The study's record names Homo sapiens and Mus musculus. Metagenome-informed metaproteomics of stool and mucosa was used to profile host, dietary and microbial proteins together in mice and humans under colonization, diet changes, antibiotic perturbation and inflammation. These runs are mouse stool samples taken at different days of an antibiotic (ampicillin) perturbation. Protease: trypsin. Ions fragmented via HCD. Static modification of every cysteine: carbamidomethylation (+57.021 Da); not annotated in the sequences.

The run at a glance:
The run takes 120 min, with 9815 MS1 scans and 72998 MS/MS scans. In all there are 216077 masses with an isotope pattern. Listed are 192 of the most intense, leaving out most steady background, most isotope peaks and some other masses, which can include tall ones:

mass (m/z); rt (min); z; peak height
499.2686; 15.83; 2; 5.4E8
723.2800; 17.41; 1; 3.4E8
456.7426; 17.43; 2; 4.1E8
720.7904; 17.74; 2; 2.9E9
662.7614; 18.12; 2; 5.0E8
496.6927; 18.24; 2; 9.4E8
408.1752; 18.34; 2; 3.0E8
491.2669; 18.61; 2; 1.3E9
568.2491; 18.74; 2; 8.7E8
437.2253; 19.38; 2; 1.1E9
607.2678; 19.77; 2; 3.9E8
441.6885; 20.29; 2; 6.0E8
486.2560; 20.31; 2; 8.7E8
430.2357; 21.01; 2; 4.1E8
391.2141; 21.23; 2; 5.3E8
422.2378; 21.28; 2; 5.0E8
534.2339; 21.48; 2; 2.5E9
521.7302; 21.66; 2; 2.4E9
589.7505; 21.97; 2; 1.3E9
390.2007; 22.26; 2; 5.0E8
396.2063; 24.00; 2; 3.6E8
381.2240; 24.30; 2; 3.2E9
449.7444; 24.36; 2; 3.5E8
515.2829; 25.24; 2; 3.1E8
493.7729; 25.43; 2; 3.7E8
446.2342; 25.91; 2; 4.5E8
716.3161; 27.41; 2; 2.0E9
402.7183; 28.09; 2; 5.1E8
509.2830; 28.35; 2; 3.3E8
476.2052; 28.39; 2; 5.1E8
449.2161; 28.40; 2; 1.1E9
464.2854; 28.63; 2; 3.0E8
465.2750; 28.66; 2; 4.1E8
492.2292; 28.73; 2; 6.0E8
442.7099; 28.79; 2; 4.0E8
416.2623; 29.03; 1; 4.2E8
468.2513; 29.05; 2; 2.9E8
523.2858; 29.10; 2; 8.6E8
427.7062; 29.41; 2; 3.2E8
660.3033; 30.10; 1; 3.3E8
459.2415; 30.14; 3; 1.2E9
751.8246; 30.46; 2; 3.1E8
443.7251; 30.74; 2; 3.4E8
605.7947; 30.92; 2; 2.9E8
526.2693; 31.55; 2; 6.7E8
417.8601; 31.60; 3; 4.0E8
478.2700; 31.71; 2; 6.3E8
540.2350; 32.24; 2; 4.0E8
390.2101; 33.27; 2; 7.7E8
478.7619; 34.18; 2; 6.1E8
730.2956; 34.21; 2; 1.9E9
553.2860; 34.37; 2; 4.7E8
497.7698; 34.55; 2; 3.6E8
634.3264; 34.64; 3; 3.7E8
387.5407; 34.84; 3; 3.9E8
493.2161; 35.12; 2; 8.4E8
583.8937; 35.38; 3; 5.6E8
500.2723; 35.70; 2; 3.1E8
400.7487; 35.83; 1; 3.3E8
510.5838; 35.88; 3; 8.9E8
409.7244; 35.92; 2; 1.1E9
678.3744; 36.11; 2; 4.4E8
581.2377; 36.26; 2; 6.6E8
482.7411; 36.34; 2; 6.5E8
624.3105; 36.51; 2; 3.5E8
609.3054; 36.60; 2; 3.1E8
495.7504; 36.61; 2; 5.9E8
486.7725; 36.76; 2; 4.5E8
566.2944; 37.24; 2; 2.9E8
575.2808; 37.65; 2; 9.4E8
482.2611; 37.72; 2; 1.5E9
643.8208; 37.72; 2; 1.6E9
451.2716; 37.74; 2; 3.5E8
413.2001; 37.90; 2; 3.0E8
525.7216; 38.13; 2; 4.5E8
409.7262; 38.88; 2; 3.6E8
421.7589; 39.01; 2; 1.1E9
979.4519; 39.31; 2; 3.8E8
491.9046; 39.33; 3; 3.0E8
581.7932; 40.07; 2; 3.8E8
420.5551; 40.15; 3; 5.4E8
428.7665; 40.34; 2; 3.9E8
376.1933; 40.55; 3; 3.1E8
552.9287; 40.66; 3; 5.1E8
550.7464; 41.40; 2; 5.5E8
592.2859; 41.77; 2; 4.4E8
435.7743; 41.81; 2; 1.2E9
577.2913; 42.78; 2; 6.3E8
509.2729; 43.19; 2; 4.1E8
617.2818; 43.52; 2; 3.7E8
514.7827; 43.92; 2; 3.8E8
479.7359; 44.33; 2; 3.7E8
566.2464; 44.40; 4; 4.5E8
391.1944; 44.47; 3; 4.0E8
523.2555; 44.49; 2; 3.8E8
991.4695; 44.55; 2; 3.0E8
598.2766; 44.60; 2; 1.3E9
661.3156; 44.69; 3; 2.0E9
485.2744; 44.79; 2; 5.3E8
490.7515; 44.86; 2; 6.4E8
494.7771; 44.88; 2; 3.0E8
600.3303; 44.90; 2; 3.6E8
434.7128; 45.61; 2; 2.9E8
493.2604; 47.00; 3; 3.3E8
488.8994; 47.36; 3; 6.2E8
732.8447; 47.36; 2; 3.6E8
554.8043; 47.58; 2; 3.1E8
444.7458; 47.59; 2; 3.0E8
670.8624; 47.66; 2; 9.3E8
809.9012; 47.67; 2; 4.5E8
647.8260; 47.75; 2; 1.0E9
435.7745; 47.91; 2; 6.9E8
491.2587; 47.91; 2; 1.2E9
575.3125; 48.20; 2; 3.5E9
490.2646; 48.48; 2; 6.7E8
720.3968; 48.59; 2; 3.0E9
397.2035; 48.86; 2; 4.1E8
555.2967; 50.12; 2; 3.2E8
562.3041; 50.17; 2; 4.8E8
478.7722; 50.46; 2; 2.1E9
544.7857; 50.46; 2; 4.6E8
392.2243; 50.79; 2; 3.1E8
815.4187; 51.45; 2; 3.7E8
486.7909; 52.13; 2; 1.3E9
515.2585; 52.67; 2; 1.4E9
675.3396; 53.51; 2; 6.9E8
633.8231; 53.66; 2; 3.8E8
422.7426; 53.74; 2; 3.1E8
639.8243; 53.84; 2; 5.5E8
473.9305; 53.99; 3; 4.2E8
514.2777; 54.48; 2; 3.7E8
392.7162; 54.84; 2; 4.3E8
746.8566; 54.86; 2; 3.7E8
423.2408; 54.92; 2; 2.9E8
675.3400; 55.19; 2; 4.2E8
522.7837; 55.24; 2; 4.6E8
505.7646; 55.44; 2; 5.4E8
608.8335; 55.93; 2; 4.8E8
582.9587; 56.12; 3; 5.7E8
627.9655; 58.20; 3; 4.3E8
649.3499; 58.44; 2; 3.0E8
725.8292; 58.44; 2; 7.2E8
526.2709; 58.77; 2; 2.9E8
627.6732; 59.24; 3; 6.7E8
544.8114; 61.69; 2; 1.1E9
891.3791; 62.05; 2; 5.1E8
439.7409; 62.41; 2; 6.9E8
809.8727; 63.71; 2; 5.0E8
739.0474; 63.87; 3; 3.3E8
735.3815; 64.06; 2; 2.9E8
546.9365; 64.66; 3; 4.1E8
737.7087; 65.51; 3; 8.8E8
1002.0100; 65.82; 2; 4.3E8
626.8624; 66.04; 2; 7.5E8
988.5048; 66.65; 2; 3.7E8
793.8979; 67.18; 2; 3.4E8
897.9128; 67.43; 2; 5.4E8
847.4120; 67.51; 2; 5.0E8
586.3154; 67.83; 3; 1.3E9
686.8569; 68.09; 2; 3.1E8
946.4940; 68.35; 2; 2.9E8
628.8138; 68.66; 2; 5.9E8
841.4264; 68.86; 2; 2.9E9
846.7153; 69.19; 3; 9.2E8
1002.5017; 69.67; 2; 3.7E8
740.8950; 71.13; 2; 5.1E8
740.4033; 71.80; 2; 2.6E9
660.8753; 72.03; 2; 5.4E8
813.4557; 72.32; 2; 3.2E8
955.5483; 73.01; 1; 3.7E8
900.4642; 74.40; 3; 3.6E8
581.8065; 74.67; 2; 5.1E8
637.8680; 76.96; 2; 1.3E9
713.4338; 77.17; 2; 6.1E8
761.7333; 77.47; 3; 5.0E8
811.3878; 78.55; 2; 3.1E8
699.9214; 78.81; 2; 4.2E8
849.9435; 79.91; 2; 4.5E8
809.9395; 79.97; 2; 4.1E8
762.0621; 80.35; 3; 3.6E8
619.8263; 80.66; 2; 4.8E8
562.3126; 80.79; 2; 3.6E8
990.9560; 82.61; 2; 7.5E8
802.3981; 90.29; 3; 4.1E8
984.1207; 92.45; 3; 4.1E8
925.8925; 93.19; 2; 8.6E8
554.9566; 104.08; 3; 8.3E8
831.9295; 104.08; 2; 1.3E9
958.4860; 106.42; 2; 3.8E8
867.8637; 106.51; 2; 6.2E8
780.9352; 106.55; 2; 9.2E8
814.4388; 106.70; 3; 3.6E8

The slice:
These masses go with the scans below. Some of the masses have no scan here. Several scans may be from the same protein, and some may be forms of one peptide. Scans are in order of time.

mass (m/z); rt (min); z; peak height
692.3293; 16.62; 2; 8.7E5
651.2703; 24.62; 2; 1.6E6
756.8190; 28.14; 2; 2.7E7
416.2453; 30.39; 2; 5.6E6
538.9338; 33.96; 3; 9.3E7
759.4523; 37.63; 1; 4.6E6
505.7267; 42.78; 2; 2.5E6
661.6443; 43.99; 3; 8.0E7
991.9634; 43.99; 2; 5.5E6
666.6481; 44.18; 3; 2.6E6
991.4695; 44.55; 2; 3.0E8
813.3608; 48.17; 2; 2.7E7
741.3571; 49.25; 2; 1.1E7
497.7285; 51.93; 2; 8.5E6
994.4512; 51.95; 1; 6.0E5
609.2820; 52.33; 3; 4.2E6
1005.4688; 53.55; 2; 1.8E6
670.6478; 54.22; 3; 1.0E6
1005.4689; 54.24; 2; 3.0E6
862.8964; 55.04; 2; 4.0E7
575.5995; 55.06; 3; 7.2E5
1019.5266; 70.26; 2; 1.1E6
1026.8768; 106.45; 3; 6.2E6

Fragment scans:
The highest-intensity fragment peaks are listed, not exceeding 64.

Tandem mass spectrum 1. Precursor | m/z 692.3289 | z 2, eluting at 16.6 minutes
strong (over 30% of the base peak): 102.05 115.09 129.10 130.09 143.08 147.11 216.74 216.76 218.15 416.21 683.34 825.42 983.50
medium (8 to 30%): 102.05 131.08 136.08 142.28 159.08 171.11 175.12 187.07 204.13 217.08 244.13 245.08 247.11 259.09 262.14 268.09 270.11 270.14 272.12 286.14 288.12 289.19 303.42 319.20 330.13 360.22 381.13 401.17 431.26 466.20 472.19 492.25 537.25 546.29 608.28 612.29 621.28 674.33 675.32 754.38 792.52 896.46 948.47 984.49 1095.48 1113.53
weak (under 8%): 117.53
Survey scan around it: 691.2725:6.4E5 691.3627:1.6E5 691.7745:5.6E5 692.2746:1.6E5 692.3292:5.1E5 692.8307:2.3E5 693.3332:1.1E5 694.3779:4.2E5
Peaks accounted for: -
Hits: no reliable match

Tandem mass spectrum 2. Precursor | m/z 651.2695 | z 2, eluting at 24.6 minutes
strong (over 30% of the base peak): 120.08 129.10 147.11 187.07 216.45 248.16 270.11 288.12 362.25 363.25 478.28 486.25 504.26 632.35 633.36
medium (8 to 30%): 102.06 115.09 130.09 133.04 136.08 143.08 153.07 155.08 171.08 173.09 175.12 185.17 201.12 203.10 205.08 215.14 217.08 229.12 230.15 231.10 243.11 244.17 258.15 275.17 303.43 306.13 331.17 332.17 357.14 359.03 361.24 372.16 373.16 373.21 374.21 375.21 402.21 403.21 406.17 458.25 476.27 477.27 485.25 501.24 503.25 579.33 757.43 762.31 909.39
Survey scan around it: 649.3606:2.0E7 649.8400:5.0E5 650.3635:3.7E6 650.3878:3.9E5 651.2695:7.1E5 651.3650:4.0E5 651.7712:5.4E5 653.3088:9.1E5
Peaks accounted for: [(102.06, "imm. E"), (115.09, "a2"), (120.08, "imm. F"), (133.04, "imm. C(cam)"), (143.08, "b2"), (187.07, "y2-H2O"), (205.08, "y2"), (288.12, "y3-H2O"), (306.13, "y3"), (501.24, "b5"), (762.31, "b7"), (909.39, "b8")]
Hits:
1. AADKDTCFSTEG | 0.99
Source protein: Albumin (Alb, P07724, Mus musculus)

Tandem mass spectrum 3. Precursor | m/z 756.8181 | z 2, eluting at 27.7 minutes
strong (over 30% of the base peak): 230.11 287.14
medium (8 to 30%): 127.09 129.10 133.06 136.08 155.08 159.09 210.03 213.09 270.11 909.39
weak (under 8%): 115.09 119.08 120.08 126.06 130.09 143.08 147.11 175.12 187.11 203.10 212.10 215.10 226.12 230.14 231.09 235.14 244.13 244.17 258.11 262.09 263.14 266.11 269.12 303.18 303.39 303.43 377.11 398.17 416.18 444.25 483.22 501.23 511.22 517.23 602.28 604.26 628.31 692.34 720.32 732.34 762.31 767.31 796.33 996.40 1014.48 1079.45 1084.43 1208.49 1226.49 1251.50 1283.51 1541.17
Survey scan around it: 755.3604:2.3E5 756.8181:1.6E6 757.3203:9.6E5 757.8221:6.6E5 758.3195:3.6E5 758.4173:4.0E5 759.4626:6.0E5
Against scan 2, this peptide measures about 211.10 Da heavier. Recurring here: that scan's b2, b5 and b7. Shifted by that mass: that scan's y2 to 416.18 (y4 here), y3 to 517.23 (y5 here).
Peaks accounted for: [(115.09, "a2"), (120.08, "imm. F"), (127.09, "internal GP-CO"), (133.06, "y1"), (143.08, "b2"), (155.08, "internal GP"), (212.10, "y2-H2O"), (213.09, "y2-NH3"), (230.11, "y2"), (244.13, "internal DK"), (258.11, "b3"), (262.09, "internal TC"), (269.12, "y3-H2O"), (270.11, "y3-NH3"), (287.14, "y3"), (398.17, "y4-H2O"), (416.18, "y4"), (483.22, "b5-H2O"), (501.23, "b5"), (517.23, "y5"), (602.28, "b6"), (604.26, "y6"), (762.31, "b7"), (1079.45, "b10-H2O"), (1208.49, "b11-H2O"), (1226.49, "b11"), (1283.51, "b12")]
Hits:
1. AADKDTCFSTEGPN | 0.99
Source protein: Albumin (Alb, P07724, Mus musculus)

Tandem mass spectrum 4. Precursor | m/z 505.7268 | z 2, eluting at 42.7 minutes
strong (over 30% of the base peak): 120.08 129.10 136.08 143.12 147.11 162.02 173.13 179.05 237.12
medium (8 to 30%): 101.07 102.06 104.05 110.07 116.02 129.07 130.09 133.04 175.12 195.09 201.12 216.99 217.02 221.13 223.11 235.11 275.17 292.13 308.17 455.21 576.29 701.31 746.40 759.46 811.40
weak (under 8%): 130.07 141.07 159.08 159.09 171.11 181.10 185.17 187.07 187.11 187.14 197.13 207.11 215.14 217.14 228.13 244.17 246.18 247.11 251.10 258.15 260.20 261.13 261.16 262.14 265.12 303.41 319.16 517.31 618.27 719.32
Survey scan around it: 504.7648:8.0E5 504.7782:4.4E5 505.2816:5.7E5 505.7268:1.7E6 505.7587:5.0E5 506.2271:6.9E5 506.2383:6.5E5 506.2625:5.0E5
Peaks accounted for: [(104.05, "imm. M"), (110.07, "imm. H"), (133.04, "imm. C(cam)"), (136.08, "imm. Y"), (179.05, "y1"), (195.09, "b2"), (292.13, "y2"), (308.17, "b3"), (455.21, "b4"), (618.27, "b5"), (701.31, "b6-H2O"), (719.32, "b6")]
Hits:
1. GHLM[Oxidation]YTLC | 0.99
Source protein: Alpha-defensin 7 (Defa7, P50705, Mus musculus) (or a close relative)

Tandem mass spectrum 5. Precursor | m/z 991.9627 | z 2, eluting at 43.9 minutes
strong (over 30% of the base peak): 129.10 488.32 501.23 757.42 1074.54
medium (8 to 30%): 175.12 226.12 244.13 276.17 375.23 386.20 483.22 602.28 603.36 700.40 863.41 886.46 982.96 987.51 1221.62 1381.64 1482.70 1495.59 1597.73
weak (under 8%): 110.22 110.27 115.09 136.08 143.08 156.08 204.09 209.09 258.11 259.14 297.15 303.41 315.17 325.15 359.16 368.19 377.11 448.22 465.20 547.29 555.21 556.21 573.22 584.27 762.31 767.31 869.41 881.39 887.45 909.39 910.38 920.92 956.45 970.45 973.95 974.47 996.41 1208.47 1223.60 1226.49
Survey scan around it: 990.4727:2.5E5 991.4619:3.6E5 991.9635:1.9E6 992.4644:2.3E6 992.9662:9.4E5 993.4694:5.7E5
Relative to scan 3, the neutral mass is about 470.29 Da heavier. Recurring here: scan 3's b2, b3, b5, b6, b7 and b11. Shifted by that mass: scan 3's y1 to 603.36 (y5 here), y2 to 700.40 (y6 here), y3 to 757.42 (y7 here), y4 to 886.46 (y8 here), y5 to 987.51 (y9 here).
Peaks accounted for: [(115.09, "a2"), (143.08, "b2"), (175.12, "y1"), (244.13, "internal DK"), (258.11, "b3"), (259.14, "y2-NH3"), (276.17, "y2"), (315.17, "internal ADK"), (359.16, "internal DKD"), (368.19, "b4-H2O"), (375.23, "y3"), (377.11, "internal DTC"), (386.20, "b4"), (465.20, "internal FSTE"), (483.22, "b5-H2O"), (488.32, "y4"), (501.23, "b5"), (584.27, "b6-H2O"), (602.28, "b6"), (603.36, "y5"), (700.40, "y6"), (757.42, "y7"), (762.31, "b7"), (863.41, "y15 2+"), (886.46, "y8"), (909.39, "b8"), (920.92, "y16 2+"), (956.45, "y17 2+"), (982.96, "prec-H2O 2+"), (987.51, "y9"), (996.41, "b9"), (1074.54, "y10"), (1208.47, "b11-H2O"), (1221.62, "y11"), (1226.49, "b11"), (1381.64, "y12"), (1482.70, "y13"), (1495.59, "b14"), (1597.73, "y14")]
Hits:
1. AADKDTCFSTEGPN[Deamidated]LVTR | 0.99
Source protein: Albumin (Alb, P07724, Mus musculus)

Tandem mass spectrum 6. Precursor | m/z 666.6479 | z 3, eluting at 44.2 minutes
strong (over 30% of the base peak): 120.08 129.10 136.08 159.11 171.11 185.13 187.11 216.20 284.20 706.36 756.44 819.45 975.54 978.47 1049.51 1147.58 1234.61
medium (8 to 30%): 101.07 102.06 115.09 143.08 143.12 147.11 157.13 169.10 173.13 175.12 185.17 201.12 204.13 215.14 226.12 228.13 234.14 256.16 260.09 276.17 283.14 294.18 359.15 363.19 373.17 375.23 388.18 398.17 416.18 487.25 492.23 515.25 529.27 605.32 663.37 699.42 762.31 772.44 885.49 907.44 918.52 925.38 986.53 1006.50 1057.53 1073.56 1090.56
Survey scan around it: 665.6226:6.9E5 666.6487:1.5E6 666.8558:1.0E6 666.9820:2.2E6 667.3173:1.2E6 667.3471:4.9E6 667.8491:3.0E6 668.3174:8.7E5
Peaks accounted for: -
Hits: unassigned

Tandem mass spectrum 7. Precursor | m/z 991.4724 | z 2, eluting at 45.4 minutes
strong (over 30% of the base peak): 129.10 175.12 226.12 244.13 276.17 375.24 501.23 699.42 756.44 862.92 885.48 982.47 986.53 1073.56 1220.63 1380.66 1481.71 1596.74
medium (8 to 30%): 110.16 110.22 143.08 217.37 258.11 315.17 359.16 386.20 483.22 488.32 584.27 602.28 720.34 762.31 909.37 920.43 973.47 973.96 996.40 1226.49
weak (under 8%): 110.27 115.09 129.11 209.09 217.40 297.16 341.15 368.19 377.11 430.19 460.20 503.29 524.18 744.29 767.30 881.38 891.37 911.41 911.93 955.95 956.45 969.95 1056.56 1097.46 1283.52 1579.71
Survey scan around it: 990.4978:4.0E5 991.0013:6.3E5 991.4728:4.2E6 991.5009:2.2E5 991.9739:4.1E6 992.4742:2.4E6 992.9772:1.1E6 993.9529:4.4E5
Compared with scan 5, this peptide measures about 0.98 Da lighter. Shared peaks include scan 5's b6, b7, b8, b11, y1, y2, y3 and y4. Moved by the same mass: scan 5's y6 to 699.42, y7 to 756.44, y8 to 885.48, y9 to 986.53, y10 to 1073.56.
Peaks accounted for: [(115.09, "a2"), (129.11, "imm. R"), (143.08, "b2"), (175.12, "y1"), (244.13, "internal DK"), (258.11, "b3"), (276.17, "y2"), (315.17, "internal ADK"), (359.16, "internal DKD"), (368.19, "b4-H2O"), (375.24, "y3"), (377.11, "internal DTC"), (386.20, "b4"), (430.19, "internal ADKD"), (460.20, "internal DKDT"), (483.22, "b5-H2O"), (488.32, "y4"), (501.23, "b5"), (524.18, "internal DTCF"), (584.27, "b6-H2O"), (602.28, "b6"), (699.42, "y6"), (744.29, "b7-H2O"), (756.44, "y7"), (762.31, "b7"), (862.92, "y15 2+"), (881.38, "a8"), (885.48, "y8"), (891.37, "b8-H2O"), (909.37, "b8"), (920.43, "y16 2+"), (955.95, "y17 2+"), (956.45, "y17 2+ iso1"), (982.47, "prec-H2O 2+"), (986.53, "y9"), (1073.56, "y10"), (1097.46, "b10"), (1220.63, "y11"), (1226.49, "b11"), (1283.52, "b12"), (1380.66, "y12"), (1481.71, "y13"), (1579.71, "y14-NH3"), (1596.74, "y14")]
Hits:
1. AADKDTCFSTEGPNLVTR | 0.99
Source protein: Albumin (Alb, P07724, Mus musculus)

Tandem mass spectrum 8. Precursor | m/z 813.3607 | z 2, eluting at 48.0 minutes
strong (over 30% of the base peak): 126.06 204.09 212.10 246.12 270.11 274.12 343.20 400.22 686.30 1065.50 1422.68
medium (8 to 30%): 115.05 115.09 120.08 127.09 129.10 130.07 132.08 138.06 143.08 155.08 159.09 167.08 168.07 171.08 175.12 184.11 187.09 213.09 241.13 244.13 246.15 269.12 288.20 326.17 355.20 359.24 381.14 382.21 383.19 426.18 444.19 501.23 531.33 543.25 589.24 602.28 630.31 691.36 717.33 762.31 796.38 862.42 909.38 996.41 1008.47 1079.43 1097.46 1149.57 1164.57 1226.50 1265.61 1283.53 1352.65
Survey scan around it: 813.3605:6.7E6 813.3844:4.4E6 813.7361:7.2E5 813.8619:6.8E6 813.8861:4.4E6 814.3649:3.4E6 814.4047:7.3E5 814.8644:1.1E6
Compared with scan 3, the neutral mass is about 113.09 Da heavier. Recurring here: that scan's b2, b5, b6, b7, b11 and b12. Shifted by that mass: that scan's y1 to 246.15 (y2 here), y2 to 343.20 (y3 here), y3 to 400.22 (y4 here), y5 to 630.31 (y6 here), y6 to 717.33 (y7 here).
Peaks accounted for: [(115.09, "a2"), (120.08, "imm. F"), (143.08, "b2"), (246.15, "y2"), (269.12, "internal GPN"), (326.17, "y3-NH3"), (343.20, "y3"), (382.21, "y4-H2O"), (383.19, "y4-NH3"), (400.22, "y4"), (501.23, "b5"), (602.28, "b6"), (630.31, "y6"), (717.33, "y7"), (762.31, "b7"), (909.38, "b8"), (996.41, "b9"), (1079.43, "b10-H2O"), (1097.46, "b10"), (1226.50, "b11"), (1283.53, "b12")]
Hits:
1. AADKDTCFSTEGPNL | 0.99
Source protein: Albumin (Alb, P07724, Mus musculus)

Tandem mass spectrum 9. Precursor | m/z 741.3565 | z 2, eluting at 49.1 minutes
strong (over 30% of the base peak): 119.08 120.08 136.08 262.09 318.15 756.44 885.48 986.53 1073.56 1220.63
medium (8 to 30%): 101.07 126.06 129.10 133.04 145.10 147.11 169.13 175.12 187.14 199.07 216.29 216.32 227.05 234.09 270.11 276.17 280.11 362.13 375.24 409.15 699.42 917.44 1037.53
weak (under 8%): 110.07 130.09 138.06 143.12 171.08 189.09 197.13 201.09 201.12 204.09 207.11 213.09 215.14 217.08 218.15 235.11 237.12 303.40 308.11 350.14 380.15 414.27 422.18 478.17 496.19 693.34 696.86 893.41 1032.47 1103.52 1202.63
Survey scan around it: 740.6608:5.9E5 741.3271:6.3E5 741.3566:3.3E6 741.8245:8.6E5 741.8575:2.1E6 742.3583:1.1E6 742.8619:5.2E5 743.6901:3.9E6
Against scan 7, the neutral mass is about 500.23 Da lighter. Recurring here: that scan's y2, y3, y6, y7, y8, y9, y10 and y11.
Peaks accounted for: [(120.08, "imm. F"), (133.04, "imm. C(cam)"), (171.08, "internal ST-H2O"), (175.12, "y1"), (189.09, "internal ST"), (201.12, "internal VT"), (207.11, "internal FS-CO"), (234.09, "a2"), (235.11, "internal FS"), (262.09, "b2"), (276.17, "y2"), (280.11, "internal CF-CO"), (308.11, "internal CF"), (375.24, "y3"), (409.15, "b3"), (478.17, "b4-H2O"), (496.19, "b4"), (699.42, "y6"), (756.44, "y7"), (885.48, "y8"), (986.53, "y9"), (1073.56, "y10"), (1202.63, "y11-H2O"), (1220.63, "y11")]
Hits:
1. TCFSTEGPNLVTR | 0.99
Source protein: Albumin (Alb, P07724, Mus musculus)

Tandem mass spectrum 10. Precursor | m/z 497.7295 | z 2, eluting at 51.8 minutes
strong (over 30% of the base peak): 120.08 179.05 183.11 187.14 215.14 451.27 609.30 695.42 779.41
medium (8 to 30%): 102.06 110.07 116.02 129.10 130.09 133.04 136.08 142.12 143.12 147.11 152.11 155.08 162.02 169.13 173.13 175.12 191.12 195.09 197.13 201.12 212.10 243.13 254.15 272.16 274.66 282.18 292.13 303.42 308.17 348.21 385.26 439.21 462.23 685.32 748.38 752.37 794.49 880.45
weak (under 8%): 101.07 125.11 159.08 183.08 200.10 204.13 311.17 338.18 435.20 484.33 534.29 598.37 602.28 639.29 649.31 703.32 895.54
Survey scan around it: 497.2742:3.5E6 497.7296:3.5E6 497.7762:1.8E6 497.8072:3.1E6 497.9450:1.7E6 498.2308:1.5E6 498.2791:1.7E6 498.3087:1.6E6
Against scan 4, the neutral mass is about 15.99 Da lighter. Recurring here: that scan's b2, b3, y1 and y2. Shifted by that mass: scan 4's b4 to 439.21, b5 to 602.28, b6 to 703.32.
Peaks accounted for: [(110.07, "imm. H"), (133.04, "imm. C(cam)"), (136.08, "imm. Y"), (179.05, "y1"), (195.09, "b2"), (292.13, "y2"), (308.17, "b3"), (439.21, "b4"), (602.28, "b5"), (685.32, "b6-H2O"), (703.32, "b6")]
Hits:
1. GHLMYTLC | 0.99
Source protein: Alpha-defensin 7 (Defa7, P50705, Mus musculus) (or a close relative)

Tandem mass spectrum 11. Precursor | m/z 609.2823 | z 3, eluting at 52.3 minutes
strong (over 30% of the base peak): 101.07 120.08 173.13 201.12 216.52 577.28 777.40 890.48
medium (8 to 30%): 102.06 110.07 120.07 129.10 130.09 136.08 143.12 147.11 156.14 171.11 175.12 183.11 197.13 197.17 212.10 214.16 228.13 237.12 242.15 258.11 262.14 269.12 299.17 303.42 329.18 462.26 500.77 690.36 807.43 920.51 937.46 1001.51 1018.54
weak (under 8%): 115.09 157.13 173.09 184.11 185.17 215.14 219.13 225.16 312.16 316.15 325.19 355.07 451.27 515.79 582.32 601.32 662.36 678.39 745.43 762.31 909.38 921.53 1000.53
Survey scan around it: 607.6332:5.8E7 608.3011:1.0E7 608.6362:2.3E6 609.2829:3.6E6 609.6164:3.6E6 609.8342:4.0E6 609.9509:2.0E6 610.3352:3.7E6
Compared with scan 7, this peptide measures about 156.11 Da lighter. The peaks in common include that scan's b3, b7 and b8. Shifted by that mass: scan 7's y2 to 120.07 (y1 here), y3 to 219.13 (y2 here).
Peaks accounted for: [(102.06, "y1-H2O"), (115.09, "a2"), (120.07, "y1"), (120.08, "imm. F"), (201.12, "y2-H2O"), (219.13, "y2"), (258.11, "b3"), (582.32, "y6-H2O"), (762.31, "b7"), (909.38, "b8")]
Hits:
1. AADKDTCFSTEGPNLVT | 0.80
Source protein: Albumin (Alb, P07724, Mus musculus), if the peptide is right

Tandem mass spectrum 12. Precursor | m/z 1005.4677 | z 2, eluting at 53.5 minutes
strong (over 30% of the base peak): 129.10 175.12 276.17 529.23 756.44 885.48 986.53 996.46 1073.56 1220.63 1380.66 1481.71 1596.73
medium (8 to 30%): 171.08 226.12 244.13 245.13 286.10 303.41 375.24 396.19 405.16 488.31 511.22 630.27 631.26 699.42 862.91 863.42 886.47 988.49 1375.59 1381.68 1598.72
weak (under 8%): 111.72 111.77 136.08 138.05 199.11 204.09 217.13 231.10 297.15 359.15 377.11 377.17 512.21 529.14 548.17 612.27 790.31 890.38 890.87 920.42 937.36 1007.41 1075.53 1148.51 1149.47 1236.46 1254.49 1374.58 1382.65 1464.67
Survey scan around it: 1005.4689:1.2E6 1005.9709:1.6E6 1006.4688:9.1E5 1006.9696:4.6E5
Relative to scan 7, the neutral mass is about 27.99 Da heavier. Shared peaks include scan 7's y9, y10, y11, y12, y13, y14, y15 2+ and y16 2+. Shifted by that mass: scan 7's b2 to 171.08, b3 to 286.10, b5 to 529.23, b6 to 630.27, b7 to 790.31.
Peaks accounted for: [(171.08, "b2"), (175.12, "y1"), (231.10, "internal TE"), (244.13, "internal DK"), (276.17, "y2"), (286.10, "b3"), (359.15, "internal DKD"), (375.24, "y3"), (377.11, "internal DTC"), (396.19, "b4-H2O"), (488.31, "y4"), (511.22, "b5-H2O"), (529.23, "b5"), (612.27, "b6-H2O"), (630.27, "b6"), (699.42, "y6"), (756.44, "y7"), (790.31, "b7"), (862.91, "y15 2+"), (885.48, "y8"), (920.42, "y16 2+"), (937.36, "b8"), (986.53, "y9"), (996.46, "prec-H2O 2+"), (1073.56, "y10"), (1220.63, "y11"), (1254.49, "b11"), (1380.66, "y12"), (1464.67, "y13-NH3"), (1481.71, "y13"), (1596.73, "y14")]
Hits:
1. [Formyl]-AADKDTCFSTEGPNLVTR | 0.85
Source protein: Albumin (Alb, P07724, Mus musculus)

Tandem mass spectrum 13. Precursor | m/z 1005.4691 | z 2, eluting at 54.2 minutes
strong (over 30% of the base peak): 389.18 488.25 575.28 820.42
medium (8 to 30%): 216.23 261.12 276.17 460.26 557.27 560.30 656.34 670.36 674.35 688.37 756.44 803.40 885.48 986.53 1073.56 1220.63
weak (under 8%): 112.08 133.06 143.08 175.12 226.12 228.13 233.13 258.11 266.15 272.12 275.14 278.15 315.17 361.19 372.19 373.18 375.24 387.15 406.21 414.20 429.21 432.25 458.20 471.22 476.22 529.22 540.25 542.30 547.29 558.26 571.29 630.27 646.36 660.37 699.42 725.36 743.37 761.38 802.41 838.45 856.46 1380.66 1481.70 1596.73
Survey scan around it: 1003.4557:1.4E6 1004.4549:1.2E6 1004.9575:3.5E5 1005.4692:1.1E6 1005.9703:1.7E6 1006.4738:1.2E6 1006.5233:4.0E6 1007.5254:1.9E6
The same precursor as scan 12. A modification may sit on another residue here, which would move the fragments between the two sites. Shared peaks include that scan's y7, y8, y9, y10, y11, y12, y13 and y14.
Peaks accounted for: [(143.08, "b2"), (175.12, "y1"), (258.11, "b3"), (276.17, "y2"), (375.24, "y3"), (414.20, "b4"), (529.22, "b5"), (630.27, "b6"), (699.42, "y6"), (756.44, "y7"), (885.48, "y8"), (986.53, "y9"), (1073.56, "y10"), (1220.63, "y11"), (1380.66, "y12"), (1481.70, "y13"), (1596.73, "y14")]
Hits:
1. AADK[Formyl]DTCFSTEGPNLVTR | 0.90
Source protein: Albumin (Alb, P07724, Mus musculus)

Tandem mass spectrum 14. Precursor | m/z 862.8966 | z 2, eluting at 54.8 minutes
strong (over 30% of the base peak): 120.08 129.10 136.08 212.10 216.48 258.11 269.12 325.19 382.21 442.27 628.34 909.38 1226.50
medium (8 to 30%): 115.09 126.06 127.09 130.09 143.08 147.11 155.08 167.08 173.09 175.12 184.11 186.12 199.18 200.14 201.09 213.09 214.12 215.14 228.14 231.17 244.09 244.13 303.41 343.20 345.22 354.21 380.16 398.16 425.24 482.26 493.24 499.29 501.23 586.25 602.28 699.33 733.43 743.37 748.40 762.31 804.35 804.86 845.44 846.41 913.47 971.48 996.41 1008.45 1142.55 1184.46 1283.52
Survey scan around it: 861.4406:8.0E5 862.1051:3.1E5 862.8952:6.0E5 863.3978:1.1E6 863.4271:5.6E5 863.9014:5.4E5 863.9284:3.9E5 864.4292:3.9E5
Against scan 8, the neutral mass is about 99.07 Da heavier. Recurring here: that scan's b2, b5, b6, b7, b8, b9, b11 and b12. Shifted by that mass: scan 8's y3 to 442.27 (y4 here), y4 to 499.29 (y5 here).
Peaks accounted for: [(115.09, "a2"), (120.08, "imm. F"), (143.08, "b2"), (231.17, "y2"), (258.11, "b3"), (269.12, "internal GPN"), (325.19, "internal PNL"), (382.21, "internal GPNL"), (425.24, "y4-NH3"), (442.27, "y4"), (482.26, "y5-NH3"), (499.29, "y5"), (501.23, "b5"), (602.28, "b6"), (628.34, "y6"), (762.31, "b7"), (804.35, "b15 2+"), (804.86, "b15 2+ iso1"), (909.38, "b8"), (996.41, "b9"), (1226.50, "b11"), (1283.52, "b12")]
Hits:
1. AADKDTCFSTEGPNLV | 0.99
Source protein: Albumin (Alb, P07724, Mus musculus)

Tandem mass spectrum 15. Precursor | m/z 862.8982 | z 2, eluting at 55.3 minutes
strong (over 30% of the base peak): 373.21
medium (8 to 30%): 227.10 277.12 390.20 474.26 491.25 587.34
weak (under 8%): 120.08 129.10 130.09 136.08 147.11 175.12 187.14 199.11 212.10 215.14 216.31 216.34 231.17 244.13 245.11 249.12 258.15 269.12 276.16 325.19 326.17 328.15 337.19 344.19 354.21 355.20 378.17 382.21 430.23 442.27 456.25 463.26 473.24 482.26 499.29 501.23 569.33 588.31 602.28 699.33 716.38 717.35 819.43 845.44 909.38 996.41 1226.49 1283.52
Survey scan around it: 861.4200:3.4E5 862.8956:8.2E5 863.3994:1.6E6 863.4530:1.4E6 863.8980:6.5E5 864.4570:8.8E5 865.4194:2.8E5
The same precursor as scan 14. Shared peaks include that scan's b5, b6, b8, b9, b12, y2, y4 and y5.
Peaks accounted for: [(120.08, "imm. F"), (231.17, "y2"), (442.27, "y4"), (482.26, "y5-NH3"), (499.29, "y5"), (501.23, "b5"), (602.28, "b6"), (909.38, "b8"), (996.41, "b9"), (1283.52, "b12")]
Hits:
1. AADKDTCFSTEGPNLV | 0.90
Source protein: Albumin (Alb, P07724, Mus musculus)

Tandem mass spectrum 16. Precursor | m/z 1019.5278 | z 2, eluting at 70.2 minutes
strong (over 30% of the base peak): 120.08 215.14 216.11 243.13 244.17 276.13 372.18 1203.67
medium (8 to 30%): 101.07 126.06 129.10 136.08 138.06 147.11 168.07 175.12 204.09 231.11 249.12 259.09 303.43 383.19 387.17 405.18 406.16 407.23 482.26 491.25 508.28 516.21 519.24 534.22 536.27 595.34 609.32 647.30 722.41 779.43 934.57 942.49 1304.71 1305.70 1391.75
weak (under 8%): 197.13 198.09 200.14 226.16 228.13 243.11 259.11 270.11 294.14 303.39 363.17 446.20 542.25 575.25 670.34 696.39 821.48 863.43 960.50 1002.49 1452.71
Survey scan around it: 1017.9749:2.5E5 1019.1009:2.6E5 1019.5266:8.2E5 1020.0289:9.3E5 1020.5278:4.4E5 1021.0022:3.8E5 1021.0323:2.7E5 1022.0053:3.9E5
Peaks accounted for: [(101.07, "imm. Q"), (120.08, "imm. F"), (129.10, "y1-H2O"), (136.08, "imm. Y"), (147.11, "y1"), (215.14, "a2"), (226.16, "y2-H2O"), (243.13, "b2"), (244.17, "y2"), (259.09, "internal EE"), (270.11, "internal PGD"), (276.13, "internal FQ"), (363.17, "internal FQS"), (372.18, "b3"), (383.19, "internal PGDI"), (387.17, "internal EFQ-H2O"), (405.18, "internal EFQ"), (406.16, "internal EEF"), (407.23, "y3"), (482.26, "internal PGDIV"), (491.25, "y4-NH3"), (508.28, "y4"), (519.24, "b4"), (534.22, "internal EEFQ"), (609.32, "y5"), (647.30, "b5"), (722.41, "y6"), (821.48, "y7"), (934.57, "y8"), (1203.67, "y11"), (1304.71, "y12"), (1391.75, "y13")]
Hits:
1. IEEFQSTPGDIVITTYPK | 0.99
Source protein: Sulfotransferase 1B1 (Sult1b1, Q9QWG7, Mus musculus)

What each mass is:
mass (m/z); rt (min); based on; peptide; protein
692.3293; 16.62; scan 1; unknown; -
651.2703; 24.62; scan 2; AADKDTCFSTEG; Alb
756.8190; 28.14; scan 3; AADKDTCFSTEGPN; Alb
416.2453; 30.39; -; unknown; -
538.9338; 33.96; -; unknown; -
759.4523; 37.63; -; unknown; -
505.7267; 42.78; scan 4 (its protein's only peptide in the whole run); GHLM[Oxidation]YTLC; Defa7 (or a close relative) (rests on one peptide)
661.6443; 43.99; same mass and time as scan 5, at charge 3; AADKDTCFSTEGPN[Deamidated]LVTR; Alb
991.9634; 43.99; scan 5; AADKDTCFSTEGPN[Deamidated]LVTR; Alb
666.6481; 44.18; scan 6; unknown; -
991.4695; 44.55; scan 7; AADKDTCFSTEGPNLVTR; Alb
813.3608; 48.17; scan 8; AADKDTCFSTEGPNL; Alb
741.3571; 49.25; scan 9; TCFSTEGPNLVTR; Alb
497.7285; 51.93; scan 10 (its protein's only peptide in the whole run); GHLMYTLC; Defa7 (or a close relative) (rests on one peptide)
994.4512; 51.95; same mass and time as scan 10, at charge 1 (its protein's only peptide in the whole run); GHLMYTLC; Defa7 (or a close relative) (rests on one peptide)
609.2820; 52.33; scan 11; AADKDTCFSTEGPNLVT (uncertain); Alb, if the peptide is right
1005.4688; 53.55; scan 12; [Formyl]-AADKDTCFSTEGPNLVTR; Alb
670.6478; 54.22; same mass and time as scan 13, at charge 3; AADK[Formyl]DTCFSTEGPNLVTR; Alb
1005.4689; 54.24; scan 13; AADK[Formyl]DTCFSTEGPNLVTR; Alb
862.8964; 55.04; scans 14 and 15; AADKDTCFSTEGPNLV; Alb
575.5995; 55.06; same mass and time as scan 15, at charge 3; AADKDTCFSTEGPNLV; Alb
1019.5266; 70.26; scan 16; IEEFQSTPGDIVITTYPK; Sult1b1
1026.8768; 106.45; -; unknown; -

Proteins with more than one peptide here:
- Scans 2, 3, 5, 7, 8, 9, 12, 13, 14 and 15: 6 peptides of Albumin (Alb, P07724, Mus musculus). These scans cover residues 585-602 of its 608 residues. Scan 11 may belong here too.